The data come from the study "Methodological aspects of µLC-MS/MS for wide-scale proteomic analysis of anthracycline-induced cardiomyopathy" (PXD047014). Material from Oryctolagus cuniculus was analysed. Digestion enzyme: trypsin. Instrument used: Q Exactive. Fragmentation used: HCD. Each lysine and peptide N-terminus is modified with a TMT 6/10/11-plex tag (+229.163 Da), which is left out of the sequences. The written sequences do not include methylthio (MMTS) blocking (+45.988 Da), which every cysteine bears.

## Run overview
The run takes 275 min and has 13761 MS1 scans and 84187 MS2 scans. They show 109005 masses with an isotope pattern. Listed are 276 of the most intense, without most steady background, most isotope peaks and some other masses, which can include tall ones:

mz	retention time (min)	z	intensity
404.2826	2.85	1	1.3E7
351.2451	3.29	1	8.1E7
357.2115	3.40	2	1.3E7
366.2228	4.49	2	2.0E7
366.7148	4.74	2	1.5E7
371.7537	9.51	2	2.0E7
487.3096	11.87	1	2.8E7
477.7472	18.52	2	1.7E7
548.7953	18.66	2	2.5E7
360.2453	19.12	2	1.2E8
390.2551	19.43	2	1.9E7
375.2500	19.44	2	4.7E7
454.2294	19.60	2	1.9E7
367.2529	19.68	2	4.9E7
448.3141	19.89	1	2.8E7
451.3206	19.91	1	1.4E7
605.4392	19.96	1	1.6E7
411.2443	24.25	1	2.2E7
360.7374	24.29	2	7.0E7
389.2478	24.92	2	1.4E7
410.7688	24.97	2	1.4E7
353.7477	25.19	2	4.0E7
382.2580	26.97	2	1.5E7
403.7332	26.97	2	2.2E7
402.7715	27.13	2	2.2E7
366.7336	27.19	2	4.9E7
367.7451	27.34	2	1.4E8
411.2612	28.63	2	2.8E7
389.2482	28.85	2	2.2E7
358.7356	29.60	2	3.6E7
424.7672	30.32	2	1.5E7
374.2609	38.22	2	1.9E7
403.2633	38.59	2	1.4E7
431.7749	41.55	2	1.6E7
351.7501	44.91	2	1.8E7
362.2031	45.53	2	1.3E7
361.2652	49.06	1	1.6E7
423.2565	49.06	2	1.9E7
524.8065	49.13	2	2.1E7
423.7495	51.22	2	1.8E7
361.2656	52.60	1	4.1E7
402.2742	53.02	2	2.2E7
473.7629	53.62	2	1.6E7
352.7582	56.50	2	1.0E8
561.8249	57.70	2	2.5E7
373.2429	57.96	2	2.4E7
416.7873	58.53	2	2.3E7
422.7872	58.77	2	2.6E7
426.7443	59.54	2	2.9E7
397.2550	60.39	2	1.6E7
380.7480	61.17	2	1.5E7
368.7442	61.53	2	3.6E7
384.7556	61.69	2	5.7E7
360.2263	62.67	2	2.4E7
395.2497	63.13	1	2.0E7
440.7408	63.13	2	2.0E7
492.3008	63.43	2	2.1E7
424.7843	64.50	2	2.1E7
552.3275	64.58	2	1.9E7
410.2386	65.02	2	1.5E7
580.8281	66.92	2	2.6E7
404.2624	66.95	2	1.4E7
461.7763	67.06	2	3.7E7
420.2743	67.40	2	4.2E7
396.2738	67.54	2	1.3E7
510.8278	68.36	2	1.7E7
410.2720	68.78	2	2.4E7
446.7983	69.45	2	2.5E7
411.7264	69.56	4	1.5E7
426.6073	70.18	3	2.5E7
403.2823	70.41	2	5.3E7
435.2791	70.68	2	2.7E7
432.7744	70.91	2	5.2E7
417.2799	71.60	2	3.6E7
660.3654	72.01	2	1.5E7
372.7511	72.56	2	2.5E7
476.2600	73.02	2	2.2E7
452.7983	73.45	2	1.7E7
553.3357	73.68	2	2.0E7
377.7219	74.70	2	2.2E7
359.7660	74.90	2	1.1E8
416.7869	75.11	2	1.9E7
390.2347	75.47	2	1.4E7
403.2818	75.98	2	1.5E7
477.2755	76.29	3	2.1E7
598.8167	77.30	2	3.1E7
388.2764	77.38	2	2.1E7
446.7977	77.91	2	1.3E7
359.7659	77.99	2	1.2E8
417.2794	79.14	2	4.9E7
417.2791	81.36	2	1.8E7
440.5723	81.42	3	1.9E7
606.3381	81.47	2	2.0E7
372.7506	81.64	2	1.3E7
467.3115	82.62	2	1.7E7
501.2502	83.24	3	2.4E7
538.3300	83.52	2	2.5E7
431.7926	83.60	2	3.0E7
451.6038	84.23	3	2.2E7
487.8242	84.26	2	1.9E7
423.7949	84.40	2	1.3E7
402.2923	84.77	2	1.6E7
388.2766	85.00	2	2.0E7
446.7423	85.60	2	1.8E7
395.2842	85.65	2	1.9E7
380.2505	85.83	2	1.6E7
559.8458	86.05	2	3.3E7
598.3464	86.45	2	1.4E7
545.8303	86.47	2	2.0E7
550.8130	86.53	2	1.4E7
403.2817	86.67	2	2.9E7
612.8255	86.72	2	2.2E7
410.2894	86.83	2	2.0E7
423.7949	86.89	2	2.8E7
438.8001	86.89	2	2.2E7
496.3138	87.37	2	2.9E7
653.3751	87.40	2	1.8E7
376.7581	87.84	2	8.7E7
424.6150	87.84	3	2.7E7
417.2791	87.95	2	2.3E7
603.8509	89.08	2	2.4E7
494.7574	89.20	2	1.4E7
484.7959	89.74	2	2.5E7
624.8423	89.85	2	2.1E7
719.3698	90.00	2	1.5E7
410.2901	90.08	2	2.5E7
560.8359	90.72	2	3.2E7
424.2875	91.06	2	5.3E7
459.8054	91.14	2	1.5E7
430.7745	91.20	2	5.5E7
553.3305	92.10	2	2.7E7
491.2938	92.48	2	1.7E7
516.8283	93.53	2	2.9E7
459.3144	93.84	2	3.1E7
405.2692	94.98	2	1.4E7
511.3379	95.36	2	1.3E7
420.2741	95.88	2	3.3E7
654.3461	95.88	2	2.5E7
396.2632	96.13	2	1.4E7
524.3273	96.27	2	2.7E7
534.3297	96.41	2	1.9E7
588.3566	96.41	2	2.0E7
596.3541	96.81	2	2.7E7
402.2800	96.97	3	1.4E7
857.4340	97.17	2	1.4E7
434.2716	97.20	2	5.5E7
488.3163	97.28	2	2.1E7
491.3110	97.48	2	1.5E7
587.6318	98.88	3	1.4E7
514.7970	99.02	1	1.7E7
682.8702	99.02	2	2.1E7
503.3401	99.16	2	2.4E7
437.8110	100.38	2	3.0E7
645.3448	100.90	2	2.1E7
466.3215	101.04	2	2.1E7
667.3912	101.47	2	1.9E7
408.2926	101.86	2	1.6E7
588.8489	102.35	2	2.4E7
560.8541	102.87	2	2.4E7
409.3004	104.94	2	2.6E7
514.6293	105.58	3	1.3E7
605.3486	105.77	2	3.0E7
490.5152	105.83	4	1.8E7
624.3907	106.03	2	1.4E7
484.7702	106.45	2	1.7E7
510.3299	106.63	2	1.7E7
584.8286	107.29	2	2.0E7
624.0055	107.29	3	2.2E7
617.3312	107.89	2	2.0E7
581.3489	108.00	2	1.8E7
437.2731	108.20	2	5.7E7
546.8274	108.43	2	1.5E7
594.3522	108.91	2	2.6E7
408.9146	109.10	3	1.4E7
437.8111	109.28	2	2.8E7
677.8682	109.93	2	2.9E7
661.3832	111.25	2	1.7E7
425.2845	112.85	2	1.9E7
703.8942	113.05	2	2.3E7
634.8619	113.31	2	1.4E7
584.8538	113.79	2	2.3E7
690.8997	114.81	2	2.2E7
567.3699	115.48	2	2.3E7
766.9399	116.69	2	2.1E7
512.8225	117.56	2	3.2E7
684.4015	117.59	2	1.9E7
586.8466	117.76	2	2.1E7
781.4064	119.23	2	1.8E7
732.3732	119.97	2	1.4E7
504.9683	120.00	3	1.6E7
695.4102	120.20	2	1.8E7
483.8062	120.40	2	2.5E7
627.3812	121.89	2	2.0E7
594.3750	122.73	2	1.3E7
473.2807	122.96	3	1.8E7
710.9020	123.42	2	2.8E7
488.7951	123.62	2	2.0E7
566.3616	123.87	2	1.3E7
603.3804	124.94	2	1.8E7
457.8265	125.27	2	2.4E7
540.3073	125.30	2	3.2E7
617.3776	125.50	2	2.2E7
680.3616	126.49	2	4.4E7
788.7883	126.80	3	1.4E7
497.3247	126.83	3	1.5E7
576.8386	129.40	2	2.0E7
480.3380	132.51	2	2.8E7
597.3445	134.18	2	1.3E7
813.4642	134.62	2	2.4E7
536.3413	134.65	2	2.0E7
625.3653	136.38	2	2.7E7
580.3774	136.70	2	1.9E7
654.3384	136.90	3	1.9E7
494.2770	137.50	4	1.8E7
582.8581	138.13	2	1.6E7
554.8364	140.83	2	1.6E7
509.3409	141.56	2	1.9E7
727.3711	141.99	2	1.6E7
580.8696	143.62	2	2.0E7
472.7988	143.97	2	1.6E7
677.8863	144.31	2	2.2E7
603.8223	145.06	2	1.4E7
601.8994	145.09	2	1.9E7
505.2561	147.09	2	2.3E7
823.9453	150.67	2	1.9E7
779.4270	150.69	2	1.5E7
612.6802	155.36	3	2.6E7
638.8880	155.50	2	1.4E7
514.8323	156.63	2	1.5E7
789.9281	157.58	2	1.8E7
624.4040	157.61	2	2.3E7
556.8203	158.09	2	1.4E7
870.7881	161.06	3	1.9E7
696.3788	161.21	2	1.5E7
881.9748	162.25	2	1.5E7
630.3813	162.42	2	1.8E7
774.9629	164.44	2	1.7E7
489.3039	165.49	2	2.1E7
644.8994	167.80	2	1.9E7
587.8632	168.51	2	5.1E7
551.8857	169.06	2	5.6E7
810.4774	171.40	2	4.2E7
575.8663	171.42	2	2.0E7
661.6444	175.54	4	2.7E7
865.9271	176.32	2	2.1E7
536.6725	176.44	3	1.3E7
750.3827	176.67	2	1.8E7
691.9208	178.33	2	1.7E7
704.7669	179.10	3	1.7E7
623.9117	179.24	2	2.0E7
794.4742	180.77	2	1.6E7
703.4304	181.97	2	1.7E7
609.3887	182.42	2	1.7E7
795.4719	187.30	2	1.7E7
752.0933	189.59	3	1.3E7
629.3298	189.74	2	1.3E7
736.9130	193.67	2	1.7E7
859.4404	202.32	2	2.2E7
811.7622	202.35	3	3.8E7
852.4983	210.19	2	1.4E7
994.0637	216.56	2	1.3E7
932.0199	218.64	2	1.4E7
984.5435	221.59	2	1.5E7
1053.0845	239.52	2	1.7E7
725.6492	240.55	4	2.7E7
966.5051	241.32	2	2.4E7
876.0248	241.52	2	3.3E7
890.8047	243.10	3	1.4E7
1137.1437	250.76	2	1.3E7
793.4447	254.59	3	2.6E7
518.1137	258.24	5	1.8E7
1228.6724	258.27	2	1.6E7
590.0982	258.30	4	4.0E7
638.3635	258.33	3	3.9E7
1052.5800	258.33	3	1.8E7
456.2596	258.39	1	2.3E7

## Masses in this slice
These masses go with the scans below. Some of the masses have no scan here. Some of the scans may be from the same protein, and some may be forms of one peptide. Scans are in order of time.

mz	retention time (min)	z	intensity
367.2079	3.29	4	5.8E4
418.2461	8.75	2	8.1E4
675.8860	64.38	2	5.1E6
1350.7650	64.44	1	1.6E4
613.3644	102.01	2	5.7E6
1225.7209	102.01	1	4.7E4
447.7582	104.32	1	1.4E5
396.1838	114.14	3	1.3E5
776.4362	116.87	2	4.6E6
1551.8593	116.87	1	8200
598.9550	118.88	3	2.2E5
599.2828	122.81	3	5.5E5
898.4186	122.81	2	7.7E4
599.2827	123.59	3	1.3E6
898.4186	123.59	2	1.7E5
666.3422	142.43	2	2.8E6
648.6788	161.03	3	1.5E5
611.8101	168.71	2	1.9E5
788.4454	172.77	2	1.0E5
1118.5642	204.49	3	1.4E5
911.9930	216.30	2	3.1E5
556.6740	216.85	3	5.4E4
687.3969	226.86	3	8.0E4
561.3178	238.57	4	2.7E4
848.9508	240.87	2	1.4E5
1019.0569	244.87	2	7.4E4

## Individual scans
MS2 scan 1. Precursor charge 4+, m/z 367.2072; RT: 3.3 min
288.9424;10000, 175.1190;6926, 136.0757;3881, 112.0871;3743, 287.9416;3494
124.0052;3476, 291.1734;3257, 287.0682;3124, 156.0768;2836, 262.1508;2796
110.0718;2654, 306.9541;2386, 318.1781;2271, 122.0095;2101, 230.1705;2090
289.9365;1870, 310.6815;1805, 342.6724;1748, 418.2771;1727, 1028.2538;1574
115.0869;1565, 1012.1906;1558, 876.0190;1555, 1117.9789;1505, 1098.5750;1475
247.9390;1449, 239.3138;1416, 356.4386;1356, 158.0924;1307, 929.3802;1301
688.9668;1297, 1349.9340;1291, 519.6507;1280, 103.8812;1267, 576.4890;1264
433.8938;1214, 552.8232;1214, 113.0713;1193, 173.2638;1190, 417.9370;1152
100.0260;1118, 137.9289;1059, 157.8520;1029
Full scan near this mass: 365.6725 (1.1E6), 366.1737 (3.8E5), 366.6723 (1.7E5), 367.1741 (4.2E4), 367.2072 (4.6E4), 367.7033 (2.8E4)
Proposed sequence: no confident match

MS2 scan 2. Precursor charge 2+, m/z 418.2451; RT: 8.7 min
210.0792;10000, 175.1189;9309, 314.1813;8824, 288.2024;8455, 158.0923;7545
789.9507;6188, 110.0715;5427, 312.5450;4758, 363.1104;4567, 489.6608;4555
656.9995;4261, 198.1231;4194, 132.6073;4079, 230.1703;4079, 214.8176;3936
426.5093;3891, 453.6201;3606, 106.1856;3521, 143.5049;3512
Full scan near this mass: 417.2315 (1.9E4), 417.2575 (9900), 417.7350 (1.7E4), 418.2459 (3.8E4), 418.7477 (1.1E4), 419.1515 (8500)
Proposed sequence: none found

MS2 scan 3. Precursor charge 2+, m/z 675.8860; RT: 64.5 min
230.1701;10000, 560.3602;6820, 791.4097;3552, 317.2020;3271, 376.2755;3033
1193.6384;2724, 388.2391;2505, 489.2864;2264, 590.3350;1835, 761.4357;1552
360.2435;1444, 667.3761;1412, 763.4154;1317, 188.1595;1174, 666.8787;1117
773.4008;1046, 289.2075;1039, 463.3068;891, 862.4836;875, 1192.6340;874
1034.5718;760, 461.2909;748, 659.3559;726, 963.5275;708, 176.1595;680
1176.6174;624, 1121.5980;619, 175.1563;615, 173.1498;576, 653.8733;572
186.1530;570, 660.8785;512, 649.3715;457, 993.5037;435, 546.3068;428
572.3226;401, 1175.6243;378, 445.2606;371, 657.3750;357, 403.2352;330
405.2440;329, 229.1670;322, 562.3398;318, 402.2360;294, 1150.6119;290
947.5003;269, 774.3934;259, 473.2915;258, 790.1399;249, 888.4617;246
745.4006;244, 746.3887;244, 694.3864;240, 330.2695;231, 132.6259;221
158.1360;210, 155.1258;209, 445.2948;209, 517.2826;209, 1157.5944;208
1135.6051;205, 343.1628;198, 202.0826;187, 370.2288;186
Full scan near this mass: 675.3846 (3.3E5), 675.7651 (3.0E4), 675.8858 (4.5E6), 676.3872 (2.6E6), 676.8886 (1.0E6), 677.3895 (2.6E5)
Proposed sequence: SATTSNPSK
P(correct): 0.99
Source protein: Cysteine and glycine rich protein 3 (CSRP3, A0A5F9CT29)
What each peak is:
- internal-SN, 202.08
- intact tag, 230.17
- a1, 289.21
- b1, 317.20
- a2, 360.24
- b2-H2O, 370.23
- y1, 376.28
- b2, 388.24
- y2-H2O, 445.29
- a3, 461.29
- y2, 463.31
- b3, 489.29
- y3, 560.36
- a4, 562.34
- b4-H2O, 572.32
- b4, 590.34
- y4-NH3, 657.38
- b5-H2O, 659.36
- precursor-H2O^2, 666.88
- precursor-NH3^2, 667.38
- y5, 761.44
- a6, 763.42
- b6-H2O, 773.40
- b6, 791.41
- y6, 862.48
- b7, 888.46
- y7, 963.53
- y8, 1034.57

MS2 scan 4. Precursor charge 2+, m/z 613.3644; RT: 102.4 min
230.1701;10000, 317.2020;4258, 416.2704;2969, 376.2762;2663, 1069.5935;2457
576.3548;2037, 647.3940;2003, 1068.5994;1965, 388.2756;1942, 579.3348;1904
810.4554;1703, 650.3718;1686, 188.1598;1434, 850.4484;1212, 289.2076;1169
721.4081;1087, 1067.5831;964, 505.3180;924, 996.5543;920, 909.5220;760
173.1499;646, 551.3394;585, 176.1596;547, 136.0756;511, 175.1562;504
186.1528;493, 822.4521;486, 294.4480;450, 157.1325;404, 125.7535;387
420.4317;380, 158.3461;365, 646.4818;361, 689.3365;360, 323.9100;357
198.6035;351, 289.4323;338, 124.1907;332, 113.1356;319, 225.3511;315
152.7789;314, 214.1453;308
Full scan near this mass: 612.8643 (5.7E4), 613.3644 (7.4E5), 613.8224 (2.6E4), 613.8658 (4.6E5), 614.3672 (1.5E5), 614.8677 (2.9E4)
Proposed sequence: SVYAAEK
P(correct): 0.99
Source protein: Cysteine and glycine rich protein 3 (CSRP3, A0A5F9CT29)
What each peak is:
- Imm-Y, 136.08
- intact tag, 230.17
- a1, 289.21
- b1, 317.20
- y1, 376.28
- a2, 388.28
- b2, 416.27
- y2, 505.32
- a3, 551.34
- y3, 576.35
- b3, 579.33
- y4, 647.39
- b4, 650.37
- b5, 721.41
- y5, 810.46
- a6, 822.45
- b6, 850.45
- y6, 909.52

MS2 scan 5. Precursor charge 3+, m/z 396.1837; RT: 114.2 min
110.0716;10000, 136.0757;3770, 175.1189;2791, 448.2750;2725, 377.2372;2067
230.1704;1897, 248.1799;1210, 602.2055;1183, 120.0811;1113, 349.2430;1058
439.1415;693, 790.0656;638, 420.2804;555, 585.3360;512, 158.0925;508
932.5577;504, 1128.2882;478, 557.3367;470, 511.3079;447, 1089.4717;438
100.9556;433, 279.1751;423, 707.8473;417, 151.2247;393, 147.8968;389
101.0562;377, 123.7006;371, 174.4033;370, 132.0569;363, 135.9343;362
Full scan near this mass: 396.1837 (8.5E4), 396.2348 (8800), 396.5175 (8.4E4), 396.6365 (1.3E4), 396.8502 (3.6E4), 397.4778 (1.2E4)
Proposed sequence: FAHYCDR
P(correct): 0.95
Source protein: [histone H3]-lysine(4) N-trimethyltransferase (SMYD1, G1TCP5)
What each peak is:
- Imm-H, 110.07
- Imm-F, 120.08
- Imm-Y, 136.08
- y1-NH3, 158.09
- y1, 175.12
- intact tag, 230.17
- a1, 349.24
- b1, 377.24
- a2, 420.28
- y3, 439.14
- b2, 448.28
- a3, 557.34
- b3, 585.34
- y4, 602.21

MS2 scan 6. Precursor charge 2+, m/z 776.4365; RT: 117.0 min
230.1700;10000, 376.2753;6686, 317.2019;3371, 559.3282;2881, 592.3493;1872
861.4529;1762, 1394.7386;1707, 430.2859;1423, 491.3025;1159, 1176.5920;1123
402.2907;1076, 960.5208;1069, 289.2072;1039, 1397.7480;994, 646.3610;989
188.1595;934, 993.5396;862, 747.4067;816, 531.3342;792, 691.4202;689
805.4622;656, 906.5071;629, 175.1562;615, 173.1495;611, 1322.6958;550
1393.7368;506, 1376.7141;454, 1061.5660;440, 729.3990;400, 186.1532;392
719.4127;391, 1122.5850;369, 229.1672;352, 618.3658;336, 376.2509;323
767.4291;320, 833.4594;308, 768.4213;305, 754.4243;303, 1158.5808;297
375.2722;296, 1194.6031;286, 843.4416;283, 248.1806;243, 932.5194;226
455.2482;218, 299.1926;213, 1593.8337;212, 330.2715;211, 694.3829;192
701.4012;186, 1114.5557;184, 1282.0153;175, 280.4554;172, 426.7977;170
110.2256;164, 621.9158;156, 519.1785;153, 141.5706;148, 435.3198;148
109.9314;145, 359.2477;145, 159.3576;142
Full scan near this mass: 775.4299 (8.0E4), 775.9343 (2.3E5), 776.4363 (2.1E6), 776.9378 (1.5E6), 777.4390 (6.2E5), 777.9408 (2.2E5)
Proposed sequence: SLESTNVTDK
P(correct): 0.99
Source protein: Cysteine and glycine rich protein 3 (CSRP3, A0A5F9CT29)
What each peak is:
- intact tag, 230.17
- a1, 289.21
- b1, 317.20
- y1-NH3, 359.25
- y1, 376.28
- a2, 402.29
- b2, 430.29
- y2, 491.30
- a3, 531.33
- b3, 559.33
- y3, 592.35
- a4, 618.37
- b4, 646.36
- y4, 691.42
- a5, 719.41
- b5-H2O, 729.40
- b5, 747.41
- precursor-H2O^2, 767.43
- y5, 805.46
- a6, 833.46
- b6-H2O, 843.44
- b6, 861.45
- y6, 906.51
- a7, 932.52
- b7, 960.52
- y7, 993.54
- b8, 1061.57
- y8, 1122.59
- b9-H2O, 1158.58
- b9, 1176.59

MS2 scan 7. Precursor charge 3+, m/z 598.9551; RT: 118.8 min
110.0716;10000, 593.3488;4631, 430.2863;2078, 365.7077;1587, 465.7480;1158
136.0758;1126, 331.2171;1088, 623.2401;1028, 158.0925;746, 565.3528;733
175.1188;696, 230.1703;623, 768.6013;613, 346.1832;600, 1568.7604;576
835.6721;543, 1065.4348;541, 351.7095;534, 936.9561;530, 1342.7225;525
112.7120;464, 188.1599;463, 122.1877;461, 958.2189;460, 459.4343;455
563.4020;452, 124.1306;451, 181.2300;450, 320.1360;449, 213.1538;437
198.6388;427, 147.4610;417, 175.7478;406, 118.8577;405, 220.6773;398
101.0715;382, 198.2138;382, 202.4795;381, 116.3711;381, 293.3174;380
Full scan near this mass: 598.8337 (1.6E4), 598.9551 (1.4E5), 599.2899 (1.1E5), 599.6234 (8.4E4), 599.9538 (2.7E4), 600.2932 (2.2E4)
Proposed sequence: TVYHAEEIQCNGR
P(correct): 0.99
Source protein: Cysteine and glycine rich protein 3 (CSRP3, A0A5F9CT29)
What each peak is:
- Imm-Q, 101.07
- Imm-H, 110.07
- Imm-Y, 136.08
- y1-NH3, 158.09
- y1, 175.12
- intact tag, 230.17
- b1, 331.22
- y3, 346.18
- b4^2, 365.71
- b2, 430.29
- b6^2, 465.75
- a3, 565.35
- b3, 593.35
- y5, 623.24
- y9, 1065.43

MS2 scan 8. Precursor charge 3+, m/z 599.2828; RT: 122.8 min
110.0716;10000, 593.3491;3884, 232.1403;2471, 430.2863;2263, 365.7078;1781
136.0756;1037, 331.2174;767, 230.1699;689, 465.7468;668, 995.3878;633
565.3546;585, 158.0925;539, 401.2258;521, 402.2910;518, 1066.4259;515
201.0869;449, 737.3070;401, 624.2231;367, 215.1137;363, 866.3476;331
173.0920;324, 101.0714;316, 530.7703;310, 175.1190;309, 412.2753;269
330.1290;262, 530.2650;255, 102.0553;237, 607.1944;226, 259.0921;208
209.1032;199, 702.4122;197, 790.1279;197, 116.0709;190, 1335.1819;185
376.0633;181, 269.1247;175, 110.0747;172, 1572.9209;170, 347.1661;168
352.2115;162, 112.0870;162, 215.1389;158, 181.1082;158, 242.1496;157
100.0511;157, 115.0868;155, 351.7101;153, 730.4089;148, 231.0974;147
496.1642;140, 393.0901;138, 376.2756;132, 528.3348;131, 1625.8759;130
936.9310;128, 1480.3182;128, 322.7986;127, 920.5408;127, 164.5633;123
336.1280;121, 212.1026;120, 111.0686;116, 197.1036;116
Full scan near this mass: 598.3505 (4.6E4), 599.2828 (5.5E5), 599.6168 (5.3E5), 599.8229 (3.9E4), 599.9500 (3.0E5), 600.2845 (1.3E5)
Against scan 7, this peptide measures about 0.98 Da heavier. Recurring here: scan 7's b1, b2, b3, b4^2, b6^2 and y1. Moved by the same mass: that scan's y3 to 347.17, y5 to 624.22, y9 to 1066.43.
Proposed sequence: TVYHAEEIQCN[Deamidated]GR
P(correct): 0.99
Source protein: Cysteine and glycine rich protein 3 (CSRP3, A0A5F9CT29)
What each peak is:
- Imm-Q, 101.07
- Imm-E, 102.06
- Imm-H, 110.07
- Imm-R-NH3, 112.09
- Imm-Y, 136.08
- y1-NH3, 158.09
- internal-AE-CO, 173.09
- y1, 175.12
- internal-HA-CO, 181.11
- internal-AE, 201.09
- internal-HA, 209.10
- y2-NH3, 215.11
- intact tag, 230.17
- internal-EE-CO, 231.10
- y2, 232.14
- internal-IQ, 242.15
- internal-EE, 259.09
- internal-AEE, 330.13
- b1, 331.22
- y3, 347.17
- b4^2, 365.71
- internal-QCN[Deamidated], 393.09
- b5^2, 401.23
- a2, 402.29
- b2-H2O, 412.28
- b2, 430.29
- b6^2, 465.75
- y4, 496.16
- b7^2, 530.27
- b7^2 isotope, 530.77
- a3, 565.35
- b3, 593.35
- y5-NH3, 607.19
- y5, 624.22
- a4, 702.41
- b4, 730.41
- y6, 737.31
- y7, 866.35
- y8, 995.39
- y9, 1066.43

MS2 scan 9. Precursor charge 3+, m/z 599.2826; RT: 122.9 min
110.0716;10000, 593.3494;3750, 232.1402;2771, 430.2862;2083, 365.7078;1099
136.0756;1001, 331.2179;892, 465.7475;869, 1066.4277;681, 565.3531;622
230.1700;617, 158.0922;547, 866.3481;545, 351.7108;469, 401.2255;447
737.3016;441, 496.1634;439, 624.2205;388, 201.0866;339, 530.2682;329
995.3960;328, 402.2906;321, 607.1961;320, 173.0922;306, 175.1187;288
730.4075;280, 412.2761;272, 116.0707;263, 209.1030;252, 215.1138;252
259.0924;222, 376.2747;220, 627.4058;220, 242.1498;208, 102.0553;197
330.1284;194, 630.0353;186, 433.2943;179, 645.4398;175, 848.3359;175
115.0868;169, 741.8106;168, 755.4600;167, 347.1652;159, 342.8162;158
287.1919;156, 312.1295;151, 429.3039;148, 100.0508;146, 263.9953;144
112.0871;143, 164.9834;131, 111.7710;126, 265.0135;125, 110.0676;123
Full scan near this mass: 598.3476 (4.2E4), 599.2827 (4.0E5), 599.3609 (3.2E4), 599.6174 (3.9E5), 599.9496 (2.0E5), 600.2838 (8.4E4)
Same precursor as scan 8 and at about the same time. The peaks in common include that scan's y2, y3, y4, y5, y6, y7, y8 and y9.
Proposed sequence: TVYHAEEIQCN[Deamidated]GR
P(correct): 0.99
Source protein: Cysteine and glycine rich protein 3 (CSRP3, A0A5F9CT29)
What each peak is:
- Imm-E, 102.06
- Imm-H, 110.07
- Imm-R-NH3, 112.09
- Imm-Y, 136.08
- y1-NH3, 158.09
- internal-AE-CO, 173.09
- y1, 175.12
- internal-AE, 201.09
- internal-HA, 209.10
- y2-NH3, 215.11
- intact tag, 230.17
- y2, 232.14
- internal-IQ, 242.15
- internal-EE, 259.09
- internal-AEE, 330.13
- b1, 331.22
- y3, 347.17
- b4^2, 365.71
- b5^2, 401.23
- a2, 402.29
- b2-H2O, 412.28
- b2, 430.29
- b6^2, 465.75
- y4, 496.16
- b7^2, 530.27
- a3, 565.35
- b3, 593.35
- y5-NH3, 607.20
- y5, 624.22
- b4, 730.41
- y6, 737.30
- y7-H2O, 848.34
- y7, 866.35
- y8, 995.40
- y9, 1066.43

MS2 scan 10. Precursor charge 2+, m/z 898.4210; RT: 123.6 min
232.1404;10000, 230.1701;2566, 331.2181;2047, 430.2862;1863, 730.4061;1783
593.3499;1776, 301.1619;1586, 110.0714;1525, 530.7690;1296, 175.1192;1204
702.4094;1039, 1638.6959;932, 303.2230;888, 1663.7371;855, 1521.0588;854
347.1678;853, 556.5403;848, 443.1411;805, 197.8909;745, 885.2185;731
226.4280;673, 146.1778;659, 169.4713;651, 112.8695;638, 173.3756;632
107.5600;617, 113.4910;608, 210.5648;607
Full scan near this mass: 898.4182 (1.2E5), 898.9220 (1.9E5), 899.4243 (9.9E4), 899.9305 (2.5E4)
The same neutral mass as scan 8, in a different charge state. The peaks in common include scan 8's b1, b2, b3, b4, y1, y2 and y3.
Proposed sequence: TVYHAEEIQCN[Deamidated]GR
P(correct): 0.90
Source protein: Cysteine and glycine rich protein 3 (CSRP3, A0A5F9CT29)
What each peak is:
- Imm-H, 110.07
- y1, 175.12
- intact tag, 230.17
- y2, 232.14
- a1, 303.22
- b1, 331.22
- y3, 347.17
- b2, 430.29
- b3, 593.35
- a4, 702.41
- b4, 730.41

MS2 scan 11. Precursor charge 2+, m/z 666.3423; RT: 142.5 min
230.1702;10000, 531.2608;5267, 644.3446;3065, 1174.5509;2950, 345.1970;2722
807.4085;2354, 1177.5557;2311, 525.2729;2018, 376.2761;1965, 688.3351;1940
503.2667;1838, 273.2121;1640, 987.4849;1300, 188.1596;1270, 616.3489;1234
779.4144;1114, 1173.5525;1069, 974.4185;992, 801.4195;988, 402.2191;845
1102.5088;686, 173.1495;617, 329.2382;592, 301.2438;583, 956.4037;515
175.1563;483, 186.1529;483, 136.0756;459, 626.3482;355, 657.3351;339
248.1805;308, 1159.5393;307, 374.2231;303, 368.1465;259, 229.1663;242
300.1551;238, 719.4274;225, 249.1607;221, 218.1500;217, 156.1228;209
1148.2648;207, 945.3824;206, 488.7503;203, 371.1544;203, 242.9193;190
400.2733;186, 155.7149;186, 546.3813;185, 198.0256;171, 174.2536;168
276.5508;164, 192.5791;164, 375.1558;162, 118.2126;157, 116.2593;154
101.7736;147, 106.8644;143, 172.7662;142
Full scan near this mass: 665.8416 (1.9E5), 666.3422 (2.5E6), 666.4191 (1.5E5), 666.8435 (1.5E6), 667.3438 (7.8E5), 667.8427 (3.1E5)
Proposed sequence: DGELYCK
P(correct): 0.75
Other candidates: DGEIYCK (confidence 0.25)
These differ only by I and L, which have the same mass.
Source protein: Cysteine and glycine rich protein 3 (CSRP3, A0A5F9CT29)
What each peak is (first sequence):
- Imm-Y, 136.08
- intact tag, 230.17
- internal-GEL, 300.16
- b1, 345.20
- a2, 374.22
- y1, 376.28
- b2, 402.22
- a3, 503.27
- y2, 525.27
- b3, 531.26
- a4, 616.35
- b4, 644.34
- precursor-H2O^2, 657.34
- y3, 688.34
- a5, 779.41
- y4, 801.42
- b5, 807.41
- b6, 956.40
- y6, 987.48

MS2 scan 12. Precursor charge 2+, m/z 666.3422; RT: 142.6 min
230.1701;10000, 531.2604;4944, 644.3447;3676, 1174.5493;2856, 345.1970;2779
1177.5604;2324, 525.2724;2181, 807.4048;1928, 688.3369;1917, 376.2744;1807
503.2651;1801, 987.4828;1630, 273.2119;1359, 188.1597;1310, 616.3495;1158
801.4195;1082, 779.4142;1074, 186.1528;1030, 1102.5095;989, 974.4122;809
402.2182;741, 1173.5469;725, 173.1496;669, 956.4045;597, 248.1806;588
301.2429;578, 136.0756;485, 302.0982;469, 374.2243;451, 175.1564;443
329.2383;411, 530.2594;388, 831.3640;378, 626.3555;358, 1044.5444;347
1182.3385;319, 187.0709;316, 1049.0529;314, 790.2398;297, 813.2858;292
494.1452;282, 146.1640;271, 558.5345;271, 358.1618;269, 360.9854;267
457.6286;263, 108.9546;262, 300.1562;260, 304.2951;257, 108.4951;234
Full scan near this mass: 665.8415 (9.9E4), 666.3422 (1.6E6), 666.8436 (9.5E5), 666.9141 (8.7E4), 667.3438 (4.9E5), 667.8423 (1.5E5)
Proposed sequence: DGELYCK
P(correct): 0.75
Other candidates: DGEIYCK (confidence 0.25)
These differ only by I and L, which have the same mass.
Source protein: Cysteine and glycine rich protein 3 (CSRP3, A0A5F9CT29)
What each peak is (first sequence):
- Imm-Y, 136.08
- internal-GE, 187.07
- intact tag, 230.17
- internal-GEL, 300.16
- b1, 345.20
- a2, 374.22
- y1, 376.27
- b2, 402.22
- a3, 503.27
- y2, 525.27
- b3, 531.26
- a4, 616.35
- b4, 644.34
- y3, 688.34
- a5, 779.41
- y4, 801.42
- b5, 807.40
- b6, 956.40
- y6, 987.48

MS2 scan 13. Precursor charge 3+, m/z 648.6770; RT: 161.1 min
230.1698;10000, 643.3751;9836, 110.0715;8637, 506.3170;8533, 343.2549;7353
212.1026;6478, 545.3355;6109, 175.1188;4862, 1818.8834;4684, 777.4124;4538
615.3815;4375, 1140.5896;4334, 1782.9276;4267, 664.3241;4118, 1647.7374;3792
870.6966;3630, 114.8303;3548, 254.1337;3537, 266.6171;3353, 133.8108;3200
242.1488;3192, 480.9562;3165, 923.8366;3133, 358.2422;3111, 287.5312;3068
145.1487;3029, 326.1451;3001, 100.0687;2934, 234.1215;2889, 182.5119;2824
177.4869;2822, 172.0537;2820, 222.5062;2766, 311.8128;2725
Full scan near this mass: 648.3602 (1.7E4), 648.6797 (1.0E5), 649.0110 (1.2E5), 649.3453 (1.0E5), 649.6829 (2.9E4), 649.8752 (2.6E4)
Proposed sequence: LYHPNNAQLGMAVMR
P(correct): 0.90
Source protein: [histone H3]-lysine(4) N-trimethyltransferase (SMYD1, G1TCP5)
What each peak is:
- Imm-H, 110.07
- y1, 175.12
- intact tag, 230.17
- internal-PNN, 326.15
- b1, 343.25
- b2, 506.32
- a3, 615.38
- b3, 643.38
- y6, 664.32
- y7, 777.41

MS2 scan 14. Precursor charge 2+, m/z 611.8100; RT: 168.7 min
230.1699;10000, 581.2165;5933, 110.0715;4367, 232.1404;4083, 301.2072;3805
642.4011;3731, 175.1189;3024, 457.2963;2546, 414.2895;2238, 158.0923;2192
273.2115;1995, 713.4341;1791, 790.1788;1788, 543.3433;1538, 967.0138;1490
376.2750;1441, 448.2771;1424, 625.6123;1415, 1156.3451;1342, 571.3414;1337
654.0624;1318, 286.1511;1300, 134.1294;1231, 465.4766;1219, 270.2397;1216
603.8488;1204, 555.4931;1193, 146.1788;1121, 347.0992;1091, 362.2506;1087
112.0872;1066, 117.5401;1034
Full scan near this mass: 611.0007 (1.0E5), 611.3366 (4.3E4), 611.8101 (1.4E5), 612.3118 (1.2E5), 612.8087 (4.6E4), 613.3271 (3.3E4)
Proposed sequence: ALLDACEGR
P(correct): 0.99
Source protein: Spectrin beta, non-erythrocytic 1 (A0A5F9C4N0)
What each peak is:
- Imm-R-NH3, 112.09
- y1-NH3, 158.09
- y1, 175.12
- intact tag, 230.17
- y2, 232.14
- a1, 273.21
- b1, 301.21
- b2, 414.29
- y5, 581.22
- b4, 642.40
- b5, 713.43

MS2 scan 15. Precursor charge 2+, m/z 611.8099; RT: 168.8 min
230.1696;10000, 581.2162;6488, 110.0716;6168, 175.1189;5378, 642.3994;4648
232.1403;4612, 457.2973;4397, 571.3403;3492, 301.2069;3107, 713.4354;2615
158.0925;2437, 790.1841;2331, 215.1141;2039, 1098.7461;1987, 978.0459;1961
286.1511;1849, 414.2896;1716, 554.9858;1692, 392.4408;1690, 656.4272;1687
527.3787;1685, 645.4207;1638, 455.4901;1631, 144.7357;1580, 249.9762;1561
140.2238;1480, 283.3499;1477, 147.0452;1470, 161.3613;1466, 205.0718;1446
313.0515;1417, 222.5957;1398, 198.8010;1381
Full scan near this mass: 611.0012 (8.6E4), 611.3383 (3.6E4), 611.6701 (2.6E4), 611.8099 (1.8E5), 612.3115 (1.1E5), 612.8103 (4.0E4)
Same precursor as scan 14 and at about the same time. Shared peaks include that scan's b1, b2, b4, b5, y1, y2 and y5.
Proposed sequence: ALLDACEGR
P(correct): 0.99
Source protein: Spectrin beta, non-erythrocytic 1 (A0A5F9C4N0)
What each peak is:
- y1-NH3, 158.09
- y1, 175.12
- y2-NH3, 215.11
- intact tag, 230.17
- y2, 232.14
- b1, 301.21
- b2, 414.29
- b3, 527.38
- y5, 581.22
- b4, 642.40
- b5, 713.44

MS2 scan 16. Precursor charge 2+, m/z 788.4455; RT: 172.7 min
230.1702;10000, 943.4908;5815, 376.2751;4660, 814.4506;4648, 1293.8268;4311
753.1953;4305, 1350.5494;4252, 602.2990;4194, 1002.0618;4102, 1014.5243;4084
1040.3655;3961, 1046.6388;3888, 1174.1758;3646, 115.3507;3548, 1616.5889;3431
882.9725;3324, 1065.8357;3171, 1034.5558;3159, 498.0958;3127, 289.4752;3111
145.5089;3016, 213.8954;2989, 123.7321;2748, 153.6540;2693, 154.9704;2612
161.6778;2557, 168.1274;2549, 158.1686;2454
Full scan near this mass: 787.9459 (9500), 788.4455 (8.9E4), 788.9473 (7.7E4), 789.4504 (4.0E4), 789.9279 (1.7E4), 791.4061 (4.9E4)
Proposed sequence: ENEVLEAWK
P(correct): 0.75
Source protein: Spectrin beta, non-erythrocytic 1 (A0A5F9C4N0), if the peptide is right
What each peak is:
- intact tag, 230.17
- y1, 376.28
- b3, 602.30
- b5, 814.45
- b6, 943.49
- b7, 1014.52

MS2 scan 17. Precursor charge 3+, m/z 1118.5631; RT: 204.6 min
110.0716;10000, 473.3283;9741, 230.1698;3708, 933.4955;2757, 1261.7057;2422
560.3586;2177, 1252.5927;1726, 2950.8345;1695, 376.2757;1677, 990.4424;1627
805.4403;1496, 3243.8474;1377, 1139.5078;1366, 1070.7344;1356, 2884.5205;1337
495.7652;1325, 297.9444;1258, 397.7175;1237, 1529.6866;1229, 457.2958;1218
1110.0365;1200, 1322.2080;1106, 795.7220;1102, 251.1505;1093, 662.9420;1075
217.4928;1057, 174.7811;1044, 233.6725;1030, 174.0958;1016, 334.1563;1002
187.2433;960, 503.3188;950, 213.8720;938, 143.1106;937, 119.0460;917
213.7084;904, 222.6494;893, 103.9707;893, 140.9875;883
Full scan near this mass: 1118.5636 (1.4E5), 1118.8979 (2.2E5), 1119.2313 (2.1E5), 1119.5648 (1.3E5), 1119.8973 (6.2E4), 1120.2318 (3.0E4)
Proposed sequence: GIGYGQGAGCLSTDTGEHLGLQFQQSPK
P(correct): 0.90
Source protein: Cysteine and glycine rich protein 3 (CSRP3, A0A5F9CT29)
What each peak is:
- Imm-H, 110.07
- intact tag, 230.17
- internal-HL, 251.15
- y1, 376.28
- b3, 457.30
- y2, 473.33
- y3, 560.36
- b6, 805.44
- b8, 933.50
- b18^2, 990.44
- b10, 1139.51
- b11, 1252.59
- y9, 1261.71

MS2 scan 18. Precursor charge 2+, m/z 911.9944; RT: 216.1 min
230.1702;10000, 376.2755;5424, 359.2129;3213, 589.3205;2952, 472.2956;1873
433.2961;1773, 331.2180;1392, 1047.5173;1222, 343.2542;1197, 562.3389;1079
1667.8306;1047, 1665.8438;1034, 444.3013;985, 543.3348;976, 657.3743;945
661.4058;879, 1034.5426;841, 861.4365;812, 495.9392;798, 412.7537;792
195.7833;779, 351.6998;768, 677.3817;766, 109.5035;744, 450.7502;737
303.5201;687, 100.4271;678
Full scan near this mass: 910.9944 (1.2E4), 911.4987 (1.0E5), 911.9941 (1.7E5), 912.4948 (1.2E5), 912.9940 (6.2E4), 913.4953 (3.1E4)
Proposed sequence: EIAGGLCLEVEGK selected as M+1
P(correct): 0.90
Source protein: Translationally-controlled tumor protein (TPT1, P43348)
What each peak is:
- intact tag, 230.17
- a1, 331.22
- b1, 359.21
- y1, 376.28
- y2, 433.30
- a2, 444.30
- b2, 472.30
- b3, 543.33
- y3, 562.34
- b5, 657.37
- y4, 661.41

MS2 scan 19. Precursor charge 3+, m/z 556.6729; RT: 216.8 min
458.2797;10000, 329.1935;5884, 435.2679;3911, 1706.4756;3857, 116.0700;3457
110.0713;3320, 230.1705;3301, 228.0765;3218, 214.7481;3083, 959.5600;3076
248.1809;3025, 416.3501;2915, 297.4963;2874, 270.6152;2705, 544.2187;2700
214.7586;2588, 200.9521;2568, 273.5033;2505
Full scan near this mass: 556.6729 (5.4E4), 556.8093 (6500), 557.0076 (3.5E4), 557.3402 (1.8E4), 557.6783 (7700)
Proposed sequence: IDILDSALLRPGR
P(correct): 0.85
Source protein: 26S proteasome regulatory subunit 8 (LOC100350916, G1SLK2)
What each peak is:
- intact tag, 230.17
- y3, 329.19
- y8^2, 435.27
- b2, 458.28

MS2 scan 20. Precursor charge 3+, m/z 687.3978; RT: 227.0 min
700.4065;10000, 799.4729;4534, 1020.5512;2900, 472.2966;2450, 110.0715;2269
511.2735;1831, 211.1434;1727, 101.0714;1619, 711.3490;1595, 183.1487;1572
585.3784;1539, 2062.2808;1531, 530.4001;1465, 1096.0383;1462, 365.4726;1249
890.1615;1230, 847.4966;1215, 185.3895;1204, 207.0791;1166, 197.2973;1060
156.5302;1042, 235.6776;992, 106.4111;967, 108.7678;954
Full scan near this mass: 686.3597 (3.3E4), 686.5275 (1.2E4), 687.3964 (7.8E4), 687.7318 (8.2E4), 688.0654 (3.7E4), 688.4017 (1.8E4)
Proposed sequence: ELIDVLQPLVAEHQAR
P(correct): 0.90
Source protein: Tryptophan--tRNA ligase, cytoplasmic (WARS1, P23612)
What each peak is:
- Imm-Q, 101.07
- Imm-H, 110.07
- internal-PL-CO, 183.15
- internal-PL, 211.14
- b2, 472.30
- y4, 511.27
- b3, 585.38
- b4, 700.41
- y6, 711.35
- b5, 799.47
- y9, 1020.55

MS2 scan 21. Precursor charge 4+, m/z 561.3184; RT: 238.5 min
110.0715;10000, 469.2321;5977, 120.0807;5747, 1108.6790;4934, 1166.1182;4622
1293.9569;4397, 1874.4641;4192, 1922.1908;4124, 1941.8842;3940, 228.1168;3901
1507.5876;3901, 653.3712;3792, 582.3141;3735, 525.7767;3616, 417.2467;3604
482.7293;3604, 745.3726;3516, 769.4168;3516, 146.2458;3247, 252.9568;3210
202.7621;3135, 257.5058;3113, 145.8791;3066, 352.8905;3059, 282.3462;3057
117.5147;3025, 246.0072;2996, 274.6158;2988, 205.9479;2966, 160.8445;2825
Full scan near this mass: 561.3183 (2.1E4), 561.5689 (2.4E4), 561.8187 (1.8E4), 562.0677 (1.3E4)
Proposed sequence: EPHSQELLAELLVHLER
P(correct): 0.60
Source protein: FAST kinase domain-containing protein 4 (TBRG4, A0A5F9D4I1), if the peptide is right
What each peak is:
- Imm-H, 110.07
- y3, 417.25
- b6^2, 469.23
- b7^2, 525.78
- b8^2, 582.31
- y5, 653.37

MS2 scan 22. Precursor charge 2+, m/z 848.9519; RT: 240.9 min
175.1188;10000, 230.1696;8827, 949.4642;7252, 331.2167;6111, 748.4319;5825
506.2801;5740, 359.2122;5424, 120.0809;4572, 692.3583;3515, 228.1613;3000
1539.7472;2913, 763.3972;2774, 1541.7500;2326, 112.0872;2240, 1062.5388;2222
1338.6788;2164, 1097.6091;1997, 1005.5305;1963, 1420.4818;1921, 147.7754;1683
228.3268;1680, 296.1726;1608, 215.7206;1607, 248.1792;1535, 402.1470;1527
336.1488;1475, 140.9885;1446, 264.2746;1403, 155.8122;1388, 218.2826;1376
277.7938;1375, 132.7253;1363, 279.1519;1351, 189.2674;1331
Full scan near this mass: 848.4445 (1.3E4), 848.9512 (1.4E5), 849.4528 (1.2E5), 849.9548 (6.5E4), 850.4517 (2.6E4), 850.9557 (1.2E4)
Proposed sequence: EFWAADIIFAER
P(correct): 0.99
Source protein: [histone H3]-lysine(4) N-trimethyltransferase (SMYD1, G1TCP5)
What each peak is:
- Imm-R-NH3, 112.09
- Imm-F, 120.08
- y1, 175.12
- intact tag, 230.17
- a1, 331.22
- b1, 359.21
- b2, 506.28
- b3, 692.36
- y6, 748.43
- b4, 763.40
- b6, 949.46
- y9, 1005.53
- b7, 1062.54
- y11, 1338.68

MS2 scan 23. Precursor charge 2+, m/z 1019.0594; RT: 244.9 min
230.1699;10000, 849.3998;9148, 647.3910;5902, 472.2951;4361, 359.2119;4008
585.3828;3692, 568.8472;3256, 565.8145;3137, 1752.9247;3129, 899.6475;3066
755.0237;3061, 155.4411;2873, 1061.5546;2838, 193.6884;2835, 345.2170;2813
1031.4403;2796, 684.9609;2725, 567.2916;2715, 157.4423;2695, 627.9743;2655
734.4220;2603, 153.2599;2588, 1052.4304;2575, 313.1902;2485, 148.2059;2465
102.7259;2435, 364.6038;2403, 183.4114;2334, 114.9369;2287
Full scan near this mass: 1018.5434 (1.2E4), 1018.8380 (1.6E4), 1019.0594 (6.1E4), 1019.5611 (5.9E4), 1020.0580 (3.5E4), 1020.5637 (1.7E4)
Proposed sequence: ELLCDLVEISPSSK
P(correct): 0.99
Source protein: Alpha-aminoadipic semialdehyde synthase, mitochondrial (AASS, G1T508)
What each peak is:
- intact tag, 230.17
- b1, 359.21
- b2, 472.30
- b3, 585.38
- y4, 647.39
- y5, 734.42
- b5, 849.40
- b7, 1061.55

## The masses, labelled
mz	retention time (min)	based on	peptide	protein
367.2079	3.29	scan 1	unknown	-
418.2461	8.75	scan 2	unknown	-
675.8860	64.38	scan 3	SATTSNPSK	CSRP3
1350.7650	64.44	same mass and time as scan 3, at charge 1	SATTSNPSK	CSRP3
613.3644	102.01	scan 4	SVYAAEK	CSRP3
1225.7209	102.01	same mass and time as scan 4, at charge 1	SVYAAEK	CSRP3
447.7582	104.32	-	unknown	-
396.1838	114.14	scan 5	FAHYCDR	SMYD1
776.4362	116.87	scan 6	SLESTNVTDK	CSRP3
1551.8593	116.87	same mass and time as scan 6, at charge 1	SLESTNVTDK	CSRP3
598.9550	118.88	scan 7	TVYHAEEIQCNGR	CSRP3
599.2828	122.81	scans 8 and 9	TVYHAEEIQCN[Deamidated]GR	CSRP3
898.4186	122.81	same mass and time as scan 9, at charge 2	TVYHAEEIQCN[Deamidated]GR	CSRP3
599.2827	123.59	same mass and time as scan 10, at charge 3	TVYHAEEIQCN[Deamidated]GR	CSRP3
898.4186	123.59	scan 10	TVYHAEEIQCN[Deamidated]GR	CSRP3
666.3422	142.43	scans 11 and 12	DGELYCK (I or L uncertain)	CSRP3
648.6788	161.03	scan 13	LYHPNNAQLGMAVMR	SMYD1
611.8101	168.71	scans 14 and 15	ALLDACEGR	Spectrin beta, non-erythrocytic 1 (A0A5F9C4N0)
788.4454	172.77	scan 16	ENEVLEAWK (uncertain)	Spectrin beta, non-erythrocytic 1 (A0A5F9C4N0), if the peptide is right
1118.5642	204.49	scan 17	GIGYGQGAGCLSTDTGEHLGLQFQQSPK	CSRP3
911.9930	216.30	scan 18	EIAGGLCLEVEGK selected as M+1	TPT1
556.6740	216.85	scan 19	IDILDSALLRPGR	26S proteasome regulatory subunit 8 (G1SLK2)
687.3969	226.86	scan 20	ELIDVLQPLVAEHQAR	WARS1
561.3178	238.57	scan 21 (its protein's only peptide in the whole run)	EPHSQELLAELLVHLER (uncertain)	TBRG4, if the peptide is right (rests on one peptide)
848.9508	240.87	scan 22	EFWAADIIFAER	SMYD1
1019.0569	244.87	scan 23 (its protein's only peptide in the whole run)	ELLCDLVEISPSSK	AASS (rests on one peptide)

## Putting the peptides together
- Scans 3, 4, 6, 7, 8, 9, 10, 11, 12 and 17: 6 peptides of Cysteine and glycine rich protein 3 (CSRP3, A0A5F9CT29). These scans cover residues 67-79, 121-148, 152-160, 177-183 and 204-220 of its 245 residues.
- Scans 5, 13 and 22: 3 peptides of [histone H3]-lysine(4) N-trimethyltransferase (SMYD1, G1TCP5). These scans cover residues 26-37, 70-76 and 384-398 of its 490 residues.